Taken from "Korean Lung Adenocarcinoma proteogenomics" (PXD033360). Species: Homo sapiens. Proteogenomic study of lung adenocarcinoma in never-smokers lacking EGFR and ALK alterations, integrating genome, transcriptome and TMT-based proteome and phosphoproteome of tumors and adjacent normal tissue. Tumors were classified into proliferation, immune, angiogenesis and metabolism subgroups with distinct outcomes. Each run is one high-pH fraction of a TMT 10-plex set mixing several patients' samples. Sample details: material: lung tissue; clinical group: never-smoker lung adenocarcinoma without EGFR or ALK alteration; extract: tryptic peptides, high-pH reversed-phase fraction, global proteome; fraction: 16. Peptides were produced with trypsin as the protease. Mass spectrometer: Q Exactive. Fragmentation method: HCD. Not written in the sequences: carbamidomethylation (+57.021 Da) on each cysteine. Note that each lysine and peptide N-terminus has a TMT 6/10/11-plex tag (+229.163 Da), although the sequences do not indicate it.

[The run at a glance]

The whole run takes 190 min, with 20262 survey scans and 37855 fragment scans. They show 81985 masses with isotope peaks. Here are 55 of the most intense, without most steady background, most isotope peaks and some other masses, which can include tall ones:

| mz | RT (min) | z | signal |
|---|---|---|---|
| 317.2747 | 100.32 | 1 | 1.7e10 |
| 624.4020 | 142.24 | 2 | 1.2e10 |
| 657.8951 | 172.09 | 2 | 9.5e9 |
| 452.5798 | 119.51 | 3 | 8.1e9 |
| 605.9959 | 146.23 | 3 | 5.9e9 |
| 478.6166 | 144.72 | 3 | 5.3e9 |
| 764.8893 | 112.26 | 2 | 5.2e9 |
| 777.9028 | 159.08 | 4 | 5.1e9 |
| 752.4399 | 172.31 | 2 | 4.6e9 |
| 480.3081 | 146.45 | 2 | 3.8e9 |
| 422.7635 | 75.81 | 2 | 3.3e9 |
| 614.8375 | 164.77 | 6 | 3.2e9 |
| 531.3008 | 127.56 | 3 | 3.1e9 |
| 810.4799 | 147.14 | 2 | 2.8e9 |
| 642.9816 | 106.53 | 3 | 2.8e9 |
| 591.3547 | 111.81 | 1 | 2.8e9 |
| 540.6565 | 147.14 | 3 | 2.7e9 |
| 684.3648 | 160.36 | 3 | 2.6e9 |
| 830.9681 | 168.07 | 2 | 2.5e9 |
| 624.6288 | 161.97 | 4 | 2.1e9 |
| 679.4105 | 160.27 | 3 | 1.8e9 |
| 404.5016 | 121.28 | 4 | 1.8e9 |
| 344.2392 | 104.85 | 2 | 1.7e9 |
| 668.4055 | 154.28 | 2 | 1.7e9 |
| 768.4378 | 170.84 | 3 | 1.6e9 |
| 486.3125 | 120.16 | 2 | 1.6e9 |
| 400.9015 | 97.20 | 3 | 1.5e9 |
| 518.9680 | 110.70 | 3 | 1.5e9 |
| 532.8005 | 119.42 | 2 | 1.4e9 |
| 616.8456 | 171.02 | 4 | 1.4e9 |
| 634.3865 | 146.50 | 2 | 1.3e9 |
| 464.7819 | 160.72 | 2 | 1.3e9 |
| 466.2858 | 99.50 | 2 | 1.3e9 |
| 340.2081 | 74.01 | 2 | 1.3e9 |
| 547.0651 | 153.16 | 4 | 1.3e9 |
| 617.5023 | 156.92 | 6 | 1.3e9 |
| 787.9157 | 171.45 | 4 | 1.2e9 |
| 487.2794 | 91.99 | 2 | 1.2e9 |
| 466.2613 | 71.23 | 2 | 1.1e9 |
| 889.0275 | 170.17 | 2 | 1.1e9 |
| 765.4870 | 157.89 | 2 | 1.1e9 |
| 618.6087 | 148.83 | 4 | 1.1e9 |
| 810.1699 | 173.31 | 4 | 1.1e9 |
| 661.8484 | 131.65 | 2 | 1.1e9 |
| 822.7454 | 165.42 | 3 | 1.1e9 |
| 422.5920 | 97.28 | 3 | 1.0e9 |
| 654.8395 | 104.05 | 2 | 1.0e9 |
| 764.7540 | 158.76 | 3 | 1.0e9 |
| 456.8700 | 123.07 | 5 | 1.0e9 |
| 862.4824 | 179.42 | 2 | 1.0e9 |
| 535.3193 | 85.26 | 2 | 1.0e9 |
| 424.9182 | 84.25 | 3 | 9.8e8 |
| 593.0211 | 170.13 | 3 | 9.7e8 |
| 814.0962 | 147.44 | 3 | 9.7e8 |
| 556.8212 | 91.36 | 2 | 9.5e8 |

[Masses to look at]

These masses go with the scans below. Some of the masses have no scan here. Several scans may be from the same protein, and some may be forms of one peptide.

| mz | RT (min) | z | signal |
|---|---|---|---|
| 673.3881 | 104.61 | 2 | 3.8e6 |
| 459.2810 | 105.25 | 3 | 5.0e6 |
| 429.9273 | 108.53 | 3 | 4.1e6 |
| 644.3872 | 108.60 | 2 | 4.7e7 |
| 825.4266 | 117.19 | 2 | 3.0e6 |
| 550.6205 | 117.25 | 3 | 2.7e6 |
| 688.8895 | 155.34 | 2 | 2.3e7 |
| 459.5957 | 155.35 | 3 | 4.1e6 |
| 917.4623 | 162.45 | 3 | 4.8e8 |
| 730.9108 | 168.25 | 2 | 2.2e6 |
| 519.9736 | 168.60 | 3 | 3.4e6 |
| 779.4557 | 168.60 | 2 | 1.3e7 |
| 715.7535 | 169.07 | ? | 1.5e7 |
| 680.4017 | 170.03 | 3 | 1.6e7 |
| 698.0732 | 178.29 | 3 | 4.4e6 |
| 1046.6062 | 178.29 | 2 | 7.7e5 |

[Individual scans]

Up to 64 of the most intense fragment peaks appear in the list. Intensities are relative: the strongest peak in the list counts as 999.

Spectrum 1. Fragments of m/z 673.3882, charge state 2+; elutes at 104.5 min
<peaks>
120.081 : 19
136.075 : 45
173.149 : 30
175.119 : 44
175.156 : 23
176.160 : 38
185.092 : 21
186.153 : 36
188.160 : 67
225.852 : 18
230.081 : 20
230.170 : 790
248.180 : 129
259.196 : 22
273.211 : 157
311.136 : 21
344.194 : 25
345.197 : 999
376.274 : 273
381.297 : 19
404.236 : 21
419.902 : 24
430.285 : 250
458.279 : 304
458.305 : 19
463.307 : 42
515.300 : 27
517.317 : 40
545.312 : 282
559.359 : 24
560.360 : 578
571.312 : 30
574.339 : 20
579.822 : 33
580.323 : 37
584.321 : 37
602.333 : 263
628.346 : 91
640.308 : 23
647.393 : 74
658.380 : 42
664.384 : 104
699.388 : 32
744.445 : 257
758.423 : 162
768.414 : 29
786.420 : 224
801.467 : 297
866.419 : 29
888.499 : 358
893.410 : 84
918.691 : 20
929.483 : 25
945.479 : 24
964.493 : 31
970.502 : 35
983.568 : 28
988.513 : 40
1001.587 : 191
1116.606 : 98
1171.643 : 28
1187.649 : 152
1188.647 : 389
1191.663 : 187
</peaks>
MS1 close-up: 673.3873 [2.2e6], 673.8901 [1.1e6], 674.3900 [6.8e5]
Labelled peaks: {"376.27": "y_1", "463.31": "y_2", "560.36": "y_3", "647.39": "y_4", "744.45": "y_5", "801.47": "y_6", "888.50": "y_7", "1001.59": "y_8", "345.20": "b_1", "458.28": "b_2", "545.31": "b_3", "602.33": "b_4", "699.39": "b_5", "786.42": "b_6", "970.50": "b_8", "983.57": "y_8-H2O", "584.32": "b_4-H2O", "768.41": "b_6-H2O", "430.29": "a_2", "517.32": "a_3", "574.34": "a_4", "758.42": "a_6", "664.38": "precursor-H2O 2+", "185.09": "internal PS", "230.17": "intact tag"}
Match: DISGPSPSK (confidence 99%)

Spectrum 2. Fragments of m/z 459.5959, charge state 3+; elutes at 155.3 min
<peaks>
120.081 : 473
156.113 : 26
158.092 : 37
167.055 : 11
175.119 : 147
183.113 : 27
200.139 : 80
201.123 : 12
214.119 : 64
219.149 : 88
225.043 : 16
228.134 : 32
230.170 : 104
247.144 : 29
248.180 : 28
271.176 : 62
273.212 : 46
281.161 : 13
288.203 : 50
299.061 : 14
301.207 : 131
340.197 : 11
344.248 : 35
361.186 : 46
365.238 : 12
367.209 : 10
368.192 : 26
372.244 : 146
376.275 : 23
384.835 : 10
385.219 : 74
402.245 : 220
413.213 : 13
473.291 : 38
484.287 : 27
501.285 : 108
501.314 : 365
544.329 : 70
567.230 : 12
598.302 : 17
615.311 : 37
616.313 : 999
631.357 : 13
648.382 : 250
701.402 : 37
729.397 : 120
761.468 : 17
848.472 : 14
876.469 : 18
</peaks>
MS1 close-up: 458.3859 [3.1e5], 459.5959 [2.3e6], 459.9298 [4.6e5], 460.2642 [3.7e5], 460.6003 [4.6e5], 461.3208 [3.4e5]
Labelled peaks: {"175.12": "y_1", "288.20": "y_2", "402.25": "y_3", "501.31": "y_4", "648.38": "y_5", "761.47": "y_6", "301.21": "b_1", "372.24": "b_2", "501.29": "b_3", "616.31": "b_4", "729.40": "b_5", "876.47": "b_6", "158.09": "y_1-NH3", "271.18": "y_2-NH3", "385.22": "y_3-NH3", "484.29": "y_4-NH3", "631.36": "y_5-NH3", "598.30": "b_4-H2O", "273.21": "a_1", "344.25": "a_2", "473.29": "a_3", "701.40": "a_5", "848.47": "a_6", "200.14": "internal NI-CO", "214.12": "internal VN", "219.15": "internal FV-CO", "228.13": "internal NI", "247.14": "internal FV", "361.19": "internal FVN", "120.08": "Imm-F", "230.17": "intact tag"}
Match: AAEDLFVNIR (confidence 99%)

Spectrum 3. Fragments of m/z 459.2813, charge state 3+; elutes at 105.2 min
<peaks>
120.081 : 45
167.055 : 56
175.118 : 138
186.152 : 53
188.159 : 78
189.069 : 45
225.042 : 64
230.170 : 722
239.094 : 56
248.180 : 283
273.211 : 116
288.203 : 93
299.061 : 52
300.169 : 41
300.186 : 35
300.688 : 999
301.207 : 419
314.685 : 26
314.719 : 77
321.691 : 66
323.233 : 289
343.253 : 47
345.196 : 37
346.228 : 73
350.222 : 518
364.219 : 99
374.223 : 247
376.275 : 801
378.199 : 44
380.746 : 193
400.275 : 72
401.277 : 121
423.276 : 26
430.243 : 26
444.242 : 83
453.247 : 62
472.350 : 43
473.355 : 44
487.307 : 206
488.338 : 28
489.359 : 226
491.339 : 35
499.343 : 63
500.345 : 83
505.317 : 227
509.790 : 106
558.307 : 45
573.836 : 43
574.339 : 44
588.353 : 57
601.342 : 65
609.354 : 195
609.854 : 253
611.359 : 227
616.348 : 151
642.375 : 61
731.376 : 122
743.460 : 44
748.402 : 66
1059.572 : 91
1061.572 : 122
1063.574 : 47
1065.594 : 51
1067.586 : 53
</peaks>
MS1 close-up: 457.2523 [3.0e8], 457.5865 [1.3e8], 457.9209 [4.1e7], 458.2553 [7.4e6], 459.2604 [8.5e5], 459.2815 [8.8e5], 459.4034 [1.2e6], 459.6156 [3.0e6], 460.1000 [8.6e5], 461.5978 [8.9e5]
Labelled peaks: {"376.28": "y_1", "489.36": "y_2", "323.23": "y_3 2+", "380.75": "y_4 2+", "374.22": "b_2", "487.31": "b_3", "616.35": "b_4", "731.38": "b_5", "444.24": "b_6 2+", "314.72": "y_3-NH3 2+", "743.46": "y_4-NH3", "346.23": "a_2", "588.35": "a_4", "230.17": "intact tag"}
Match: GSIEDRLK (confidence 99%)

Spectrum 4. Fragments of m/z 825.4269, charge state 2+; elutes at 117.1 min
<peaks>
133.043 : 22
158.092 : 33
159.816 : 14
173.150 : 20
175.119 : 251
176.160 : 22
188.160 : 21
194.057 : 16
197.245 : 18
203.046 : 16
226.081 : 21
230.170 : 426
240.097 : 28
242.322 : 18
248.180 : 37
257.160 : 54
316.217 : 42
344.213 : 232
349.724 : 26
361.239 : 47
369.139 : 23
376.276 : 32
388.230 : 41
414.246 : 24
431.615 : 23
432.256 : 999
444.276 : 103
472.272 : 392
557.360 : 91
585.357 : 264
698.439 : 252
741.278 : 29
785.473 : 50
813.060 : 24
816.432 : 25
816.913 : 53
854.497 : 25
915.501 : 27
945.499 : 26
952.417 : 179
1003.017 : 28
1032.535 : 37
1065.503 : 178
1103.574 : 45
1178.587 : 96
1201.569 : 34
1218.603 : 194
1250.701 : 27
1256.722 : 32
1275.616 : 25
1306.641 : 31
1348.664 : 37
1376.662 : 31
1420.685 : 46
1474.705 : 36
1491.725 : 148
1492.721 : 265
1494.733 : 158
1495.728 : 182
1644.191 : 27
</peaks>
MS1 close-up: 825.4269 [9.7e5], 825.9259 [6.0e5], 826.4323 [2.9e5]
Labelled peaks: {"175.12": "y_1", "432.26": "y_4", "952.42": "y_9", "1065.50": "y_10", "1178.59": "y_11", "1306.64": "y_12", "344.21": "b_1", "472.27": "b_2", "585.36": "b_3", "698.44": "b_4", "785.47": "b_5", "945.50": "b_6", "1032.54": "b_7", "1103.57": "b_8", "1218.60": "b_9", "1275.62": "b_10", "1376.66": "b_11", "158.09": "y_1-NH3", "257.16": "y_2-NH3", "414.25": "y_4-H2O", "1201.57": "b_9-NH3", "316.22": "a_1", "444.28": "a_2", "557.36": "a_3", "1348.66": "a_11", "816.43": "precursor-H2O 2+", "816.91": "precursor-NH3 2+", "133.04": "Imm-C(cam)", "230.17": "intact tag"}
Match: NQLLSCSADGTVR (confidence 99%)

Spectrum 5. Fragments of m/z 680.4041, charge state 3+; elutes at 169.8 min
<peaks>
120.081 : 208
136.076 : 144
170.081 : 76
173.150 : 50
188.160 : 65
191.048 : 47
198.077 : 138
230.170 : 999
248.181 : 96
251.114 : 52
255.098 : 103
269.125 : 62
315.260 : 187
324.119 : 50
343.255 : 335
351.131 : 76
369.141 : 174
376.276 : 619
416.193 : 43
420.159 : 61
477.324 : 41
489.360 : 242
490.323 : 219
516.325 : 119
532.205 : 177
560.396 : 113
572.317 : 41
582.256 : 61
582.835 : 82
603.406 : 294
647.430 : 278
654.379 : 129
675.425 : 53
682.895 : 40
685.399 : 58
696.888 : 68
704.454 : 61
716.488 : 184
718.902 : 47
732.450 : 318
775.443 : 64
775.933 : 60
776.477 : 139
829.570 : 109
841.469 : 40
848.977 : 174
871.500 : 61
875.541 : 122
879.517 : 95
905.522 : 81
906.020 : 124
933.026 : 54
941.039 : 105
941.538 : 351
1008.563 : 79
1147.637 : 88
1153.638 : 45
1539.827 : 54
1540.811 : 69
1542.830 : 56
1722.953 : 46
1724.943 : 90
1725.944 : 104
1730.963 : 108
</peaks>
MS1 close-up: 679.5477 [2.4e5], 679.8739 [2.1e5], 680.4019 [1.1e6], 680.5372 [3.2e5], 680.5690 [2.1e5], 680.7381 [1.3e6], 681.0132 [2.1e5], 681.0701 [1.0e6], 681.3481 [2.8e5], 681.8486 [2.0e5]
Labelled peaks: {"376.28": "y_1", "489.36": "y_2", "560.40": "y_3", "647.43": "y_4", "776.48": "y_5", "875.54": "y_6", "516.33": "y_7 2+", "654.38": "y_9 2+", "718.90": "y_10 2+", "775.44": "y_11 2+", "848.98": "y_12 2+", "343.26": "b_1", "490.32": "b_2", "603.41": "b_3", "732.45": "b_4", "879.52": "b_5", "1008.56": "b_6", "582.84": "b_7 2+", "696.89": "b_9 2+", "1147.64": "b_7-NH3", "315.26": "a_1", "704.45": "a_4", "120.08": "Imm-F", "230.17": "intact tag"}
Match: IFLEFERVESAIK (confidence 99%)

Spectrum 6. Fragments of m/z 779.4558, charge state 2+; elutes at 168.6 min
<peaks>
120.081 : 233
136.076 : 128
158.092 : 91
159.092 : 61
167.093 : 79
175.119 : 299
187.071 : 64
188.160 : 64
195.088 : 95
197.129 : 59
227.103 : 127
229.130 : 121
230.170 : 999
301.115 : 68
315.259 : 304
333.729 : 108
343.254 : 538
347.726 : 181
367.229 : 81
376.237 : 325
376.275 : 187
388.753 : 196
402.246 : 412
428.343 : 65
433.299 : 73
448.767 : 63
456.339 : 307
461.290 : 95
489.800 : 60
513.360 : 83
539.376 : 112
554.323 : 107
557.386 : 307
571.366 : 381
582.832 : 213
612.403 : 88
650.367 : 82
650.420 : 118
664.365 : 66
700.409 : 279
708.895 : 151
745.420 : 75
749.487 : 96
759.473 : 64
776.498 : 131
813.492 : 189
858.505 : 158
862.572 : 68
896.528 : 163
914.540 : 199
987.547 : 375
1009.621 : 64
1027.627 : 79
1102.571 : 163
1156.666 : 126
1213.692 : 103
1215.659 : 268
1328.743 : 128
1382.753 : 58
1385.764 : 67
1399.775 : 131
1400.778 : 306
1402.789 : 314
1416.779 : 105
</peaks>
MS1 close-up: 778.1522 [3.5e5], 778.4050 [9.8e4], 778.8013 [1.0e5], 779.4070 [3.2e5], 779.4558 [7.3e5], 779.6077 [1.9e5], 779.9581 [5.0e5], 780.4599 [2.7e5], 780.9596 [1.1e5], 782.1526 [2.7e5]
Labelled peaks: {"175.12": "y_1", "402.25": "y_4", "745.42": "y_7", "858.51": "y_8", "987.55": "y_9", "1102.57": "y_10", "1215.66": "y_11", "343.25": "b_1", "456.34": "b_2", "571.37": "b_3", "700.41": "b_4", "813.49": "b_5", "914.54": "b_6", "1027.63": "b_7", "1156.67": "b_8", "1213.69": "b_9", "158.09": "y_1-NH3", "229.13": "y_2-NH3", "896.53": "b_6-H2O", "1009.62": "b_7-H2O", "315.26": "a_1", "428.34": "a_2", "187.07": "internal EG", "230.17": "intact tag"}
Match: LLDELTLEGVAR (confidence 99%)

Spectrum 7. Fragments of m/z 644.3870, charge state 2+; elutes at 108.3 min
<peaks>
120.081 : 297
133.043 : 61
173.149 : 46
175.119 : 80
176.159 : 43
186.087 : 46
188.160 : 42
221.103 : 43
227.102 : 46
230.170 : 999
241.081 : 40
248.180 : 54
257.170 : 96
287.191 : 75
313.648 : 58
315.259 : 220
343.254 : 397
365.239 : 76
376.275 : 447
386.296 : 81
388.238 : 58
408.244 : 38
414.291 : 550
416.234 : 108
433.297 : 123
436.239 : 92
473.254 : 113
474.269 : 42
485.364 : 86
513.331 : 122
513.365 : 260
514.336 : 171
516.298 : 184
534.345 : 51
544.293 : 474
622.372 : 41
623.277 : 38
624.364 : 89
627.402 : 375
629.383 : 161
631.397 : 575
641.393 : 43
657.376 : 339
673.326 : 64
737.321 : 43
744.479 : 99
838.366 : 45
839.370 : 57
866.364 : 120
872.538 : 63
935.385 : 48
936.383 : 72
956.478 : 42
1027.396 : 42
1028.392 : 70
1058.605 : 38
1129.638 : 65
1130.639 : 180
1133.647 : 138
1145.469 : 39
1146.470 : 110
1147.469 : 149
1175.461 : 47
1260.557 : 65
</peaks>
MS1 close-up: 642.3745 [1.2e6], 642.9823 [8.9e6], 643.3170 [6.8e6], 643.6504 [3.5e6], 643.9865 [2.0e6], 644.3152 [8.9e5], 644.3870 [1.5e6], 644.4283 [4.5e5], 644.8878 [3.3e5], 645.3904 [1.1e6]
Labelled peaks: {"376.28": "y_1", "433.30": "y_2", "534.35": "y_3", "631.40": "y_4", "744.48": "y_5", "872.54": "y_7", "287.19": "b_1", "416.23": "b_2", "473.25": "b_3", "544.29": "b_4", "657.38": "b_5", "388.24": "a_2", "516.30": "a_4", "629.38": "a_5", "230.17": "intact tag"}
Match: GEGALPTGK (confidence 99%)

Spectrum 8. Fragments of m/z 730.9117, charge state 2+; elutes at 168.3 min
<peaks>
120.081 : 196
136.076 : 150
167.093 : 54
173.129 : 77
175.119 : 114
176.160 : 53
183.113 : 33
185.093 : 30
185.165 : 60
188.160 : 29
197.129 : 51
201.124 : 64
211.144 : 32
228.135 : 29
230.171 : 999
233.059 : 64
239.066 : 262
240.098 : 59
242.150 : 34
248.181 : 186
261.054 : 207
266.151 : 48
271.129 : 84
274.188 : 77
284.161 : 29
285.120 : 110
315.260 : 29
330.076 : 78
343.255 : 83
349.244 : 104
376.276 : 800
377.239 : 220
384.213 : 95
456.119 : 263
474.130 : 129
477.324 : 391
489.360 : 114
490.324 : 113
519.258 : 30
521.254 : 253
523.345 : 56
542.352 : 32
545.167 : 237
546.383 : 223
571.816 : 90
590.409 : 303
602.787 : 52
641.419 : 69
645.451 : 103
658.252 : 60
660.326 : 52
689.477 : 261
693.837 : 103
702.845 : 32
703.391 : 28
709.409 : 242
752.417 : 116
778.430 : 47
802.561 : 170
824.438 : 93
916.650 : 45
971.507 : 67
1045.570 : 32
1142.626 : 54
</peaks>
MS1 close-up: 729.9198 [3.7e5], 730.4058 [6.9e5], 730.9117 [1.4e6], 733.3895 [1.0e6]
Labelled peaks: {"376.28": "y_1", "523.35": "y_2", "709.41": "y_4", "824.44": "y_5", "971.51": "y_6", "377.24": "b_1", "490.32": "b_2", "752.42": "b_4", "349.24": "a_1", "120.08": "Imm-F", "230.17": "intact tag"}
Match: FIFN[+0.9840]GEFK (confidence 99%)

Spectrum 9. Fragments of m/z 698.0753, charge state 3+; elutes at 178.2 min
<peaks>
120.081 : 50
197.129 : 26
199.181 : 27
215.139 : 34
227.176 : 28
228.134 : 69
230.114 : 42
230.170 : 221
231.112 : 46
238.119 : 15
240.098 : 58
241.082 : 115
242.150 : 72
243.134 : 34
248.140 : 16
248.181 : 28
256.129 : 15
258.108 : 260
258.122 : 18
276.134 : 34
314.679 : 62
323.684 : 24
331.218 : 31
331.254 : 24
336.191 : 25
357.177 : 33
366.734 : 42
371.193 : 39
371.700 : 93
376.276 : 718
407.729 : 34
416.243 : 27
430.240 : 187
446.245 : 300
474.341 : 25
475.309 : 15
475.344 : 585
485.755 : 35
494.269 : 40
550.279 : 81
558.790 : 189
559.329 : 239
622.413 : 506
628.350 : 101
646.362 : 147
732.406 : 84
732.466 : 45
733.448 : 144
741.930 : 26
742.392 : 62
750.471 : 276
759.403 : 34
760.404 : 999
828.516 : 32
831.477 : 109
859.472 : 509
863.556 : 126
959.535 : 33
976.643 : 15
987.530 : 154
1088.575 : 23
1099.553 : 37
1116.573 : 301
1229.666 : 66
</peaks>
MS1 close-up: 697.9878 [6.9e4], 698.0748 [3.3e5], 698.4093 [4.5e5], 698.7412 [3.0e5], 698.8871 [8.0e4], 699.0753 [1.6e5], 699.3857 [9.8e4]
Labelled peaks: {"376.28": "y_1", "475.34": "y_2", "622.41": "y_3", "750.47": "y_4", "863.56": "y_5", "976.64": "y_6", "331.22": "b_1", "446.25": "b_2", "559.33": "b_3", "646.36": "b_4", "760.40": "b_5", "859.47": "b_6", "987.53": "b_7", "1116.57": "b_8", "1229.67": "b_9", "732.47": "y_4-H2O", "733.45": "y_4-NH3", "628.35": "b_4-H2O", "742.39": "b_5-H2O", "1099.55": "b_8-NH3", "732.41": "a_5", "831.48": "a_6", "959.54": "a_7", "1088.58": "a_8", "199.18": "internal LL-CO", "215.14": "internal EL-CO", "227.18": "internal LL", "228.13": "internal VQ", "230.11": "internal QE-CO", "240.10": "internal QE-H2O", "242.15": "internal LQ", "243.13": "internal EL", "248.14": "internal QF-CO", "258.11": "internal QE", "276.13": "internal QF", "357.18": "internal VQE", "371.19": "internal QEL", "120.08": "Imm-F", "230.17": "intact tag"}
Match: TDLSNVQELLQFVK (confidence 99%)

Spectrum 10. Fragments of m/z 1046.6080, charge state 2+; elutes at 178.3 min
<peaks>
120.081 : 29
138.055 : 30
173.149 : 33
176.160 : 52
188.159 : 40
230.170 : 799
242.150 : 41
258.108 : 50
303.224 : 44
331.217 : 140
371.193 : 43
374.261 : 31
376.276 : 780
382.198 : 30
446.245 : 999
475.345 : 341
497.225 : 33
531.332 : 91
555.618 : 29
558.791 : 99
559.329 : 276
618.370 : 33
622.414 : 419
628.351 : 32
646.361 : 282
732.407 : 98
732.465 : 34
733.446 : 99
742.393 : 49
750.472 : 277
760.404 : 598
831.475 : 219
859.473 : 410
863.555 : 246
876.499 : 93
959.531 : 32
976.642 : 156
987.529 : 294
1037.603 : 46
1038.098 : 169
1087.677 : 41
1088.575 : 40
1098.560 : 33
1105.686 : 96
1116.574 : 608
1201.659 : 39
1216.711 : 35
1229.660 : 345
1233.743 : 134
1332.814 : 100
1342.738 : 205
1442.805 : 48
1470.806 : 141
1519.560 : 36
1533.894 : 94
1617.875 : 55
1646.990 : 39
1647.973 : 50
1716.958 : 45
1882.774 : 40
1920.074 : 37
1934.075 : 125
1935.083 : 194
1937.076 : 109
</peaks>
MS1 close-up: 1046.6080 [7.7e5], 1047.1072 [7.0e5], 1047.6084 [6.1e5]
Same neutral mass as scan 9, at another charge and at about the same time. Shared peaks include scan 9's b_8, b_9, y_1, y_2, y_3, y_4, y_5 and y_6.
Labelled peaks: {"376.28": "y_1", "475.35": "y_2", "622.41": "y_3", "750.47": "y_4", "863.56": "y_5", "976.64": "y_6", "1105.69": "y_7", "1233.74": "y_8", "1332.81": "y_9", "1533.89": "y_11", "331.22": "b_1", "446.25": "b_2", "559.33": "b_3", "646.36": "b_4", "760.40": "b_5", "859.47": "b_6", "987.53": "b_7", "1116.57": "b_8", "1229.66": "b_9", "1342.74": "b_10", "1470.81": "b_11", "1617.88": "b_12", "732.47": "y_4-H2O", "733.45": "y_4-NH3", "1087.68": "y_7-H2O", "1216.71": "y_8-NH3", "628.35": "b_4-H2O", "742.39": "b_5-H2O", "1098.56": "b_8-H2O", "303.22": "a_1", "531.33": "a_3", "618.37": "a_4", "732.41": "a_5", "831.48": "a_6", "959.53": "a_7", "1088.58": "a_8", "1201.66": "a_9", "1442.81": "a_11", "1037.60": "precursor-H2O 2+", "1038.10": "precursor-NH3 2+", "242.15": "internal LQ", "258.11": "internal QE", "371.19": "internal QEL", "120.08": "Imm-F", "230.17": "intact tag"}
Match: TDLSNVQELLQFVK (confidence 99%)

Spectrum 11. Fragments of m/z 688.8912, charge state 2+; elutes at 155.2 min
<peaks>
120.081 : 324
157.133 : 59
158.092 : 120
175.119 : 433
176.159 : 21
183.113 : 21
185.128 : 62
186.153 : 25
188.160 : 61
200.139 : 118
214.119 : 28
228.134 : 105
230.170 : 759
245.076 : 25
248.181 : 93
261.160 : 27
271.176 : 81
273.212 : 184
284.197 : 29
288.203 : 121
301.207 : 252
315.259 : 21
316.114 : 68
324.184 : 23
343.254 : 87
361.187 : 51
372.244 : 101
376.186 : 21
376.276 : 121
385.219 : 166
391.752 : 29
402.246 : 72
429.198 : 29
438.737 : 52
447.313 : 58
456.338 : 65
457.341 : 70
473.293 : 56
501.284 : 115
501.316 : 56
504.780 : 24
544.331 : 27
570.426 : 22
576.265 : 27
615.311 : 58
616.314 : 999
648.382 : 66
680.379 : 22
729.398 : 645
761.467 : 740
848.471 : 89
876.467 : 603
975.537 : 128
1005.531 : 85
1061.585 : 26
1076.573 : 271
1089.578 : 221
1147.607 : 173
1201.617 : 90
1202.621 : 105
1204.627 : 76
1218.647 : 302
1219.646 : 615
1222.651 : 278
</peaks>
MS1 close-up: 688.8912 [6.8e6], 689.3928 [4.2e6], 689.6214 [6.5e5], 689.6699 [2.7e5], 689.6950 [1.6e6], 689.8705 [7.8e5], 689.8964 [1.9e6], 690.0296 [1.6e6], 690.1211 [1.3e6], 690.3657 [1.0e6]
Same neutral mass as scan 2, at another charge and at about the same time. Shared peaks include that scan's b_5, b_6, y_1, y_2, y_3, y_4, y_5 and y_6.
Labelled peaks: {"175.12": "y_1", "288.20": "y_2", "402.25": "y_3", "501.32": "y_4", "648.38": "y_5", "761.47": "y_6", "1005.53": "y_8", "1076.57": "y_9", "301.21": "b_1", "372.24": "b_2", "501.28": "b_3", "616.31": "b_4", "729.40": "b_5", "876.47": "b_6", "975.54": "b_7", "1089.58": "b_8", "158.09": "y_1-NH3", "271.18": "y_2-NH3", "385.22": "y_3-NH3", "273.21": "a_1", "473.29": "a_3", "848.47": "a_6", "1061.59": "a_8", "680.38": "precursor-NH3 2+", "200.14": "internal NI-CO", "214.12": "internal VN", "228.13": "internal NI", "245.08": "internal ED", "261.16": "internal LF", "316.11": "internal AED", "361.19": "internal FVN", "376.19": "internal DLF", "429.20": "internal AEDL", "120.08": "Imm-F", "230.17": "intact tag"}
Match: AAEDLFVNIR (confidence 99%)

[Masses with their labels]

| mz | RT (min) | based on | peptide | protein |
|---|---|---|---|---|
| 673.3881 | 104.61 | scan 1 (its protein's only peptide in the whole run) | DISGPSPSK | APIP (rests on one peptide) |
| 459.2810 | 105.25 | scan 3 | GSIEDRLK | NCKAP1 |
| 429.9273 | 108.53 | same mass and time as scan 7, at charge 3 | GEGALPTGK | MTDH |
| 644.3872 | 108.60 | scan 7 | GEGALPTGK | MTDH |
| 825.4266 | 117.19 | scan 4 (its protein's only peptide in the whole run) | NQLLSCSADGTVR | STRN3 (rests on one peptide) |
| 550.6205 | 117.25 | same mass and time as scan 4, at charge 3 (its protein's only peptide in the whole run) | NQLLSCSADGTVR | STRN3 (rests on one peptide) |
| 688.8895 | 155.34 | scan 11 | AAEDLFVNIR | NCKAP1 |
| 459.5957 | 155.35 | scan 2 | AAEDLFVNIR | NCKAP1 |
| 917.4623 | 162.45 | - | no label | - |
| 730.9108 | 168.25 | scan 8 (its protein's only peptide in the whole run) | FIFN[+0.9840]GEFK | CUL4A (rests on one peptide) |
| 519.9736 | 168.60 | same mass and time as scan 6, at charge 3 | LLDELTLEGVAR | SIRT2 |
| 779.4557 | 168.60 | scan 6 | LLDELTLEGVAR | SIRT2 |
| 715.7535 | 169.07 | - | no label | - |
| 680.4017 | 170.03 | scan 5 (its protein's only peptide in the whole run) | IFLEFERVESAIK | RBM17 (rests on one peptide) |
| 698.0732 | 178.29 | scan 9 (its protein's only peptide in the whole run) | TDLSNVQELLQFVK | POGLUT1 (rests on one peptide) |
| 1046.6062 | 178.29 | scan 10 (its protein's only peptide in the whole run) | TDLSNVQELLQFVK | POGLUT1 (rests on one peptide) |

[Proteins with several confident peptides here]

- Scans 2, 3 and 11: 2 peptides of Nck-associated protein 1 (NCKAP1, Q9Y2A7). These scans cover residues 306-315 and 1049-1056 of its 1128 residues.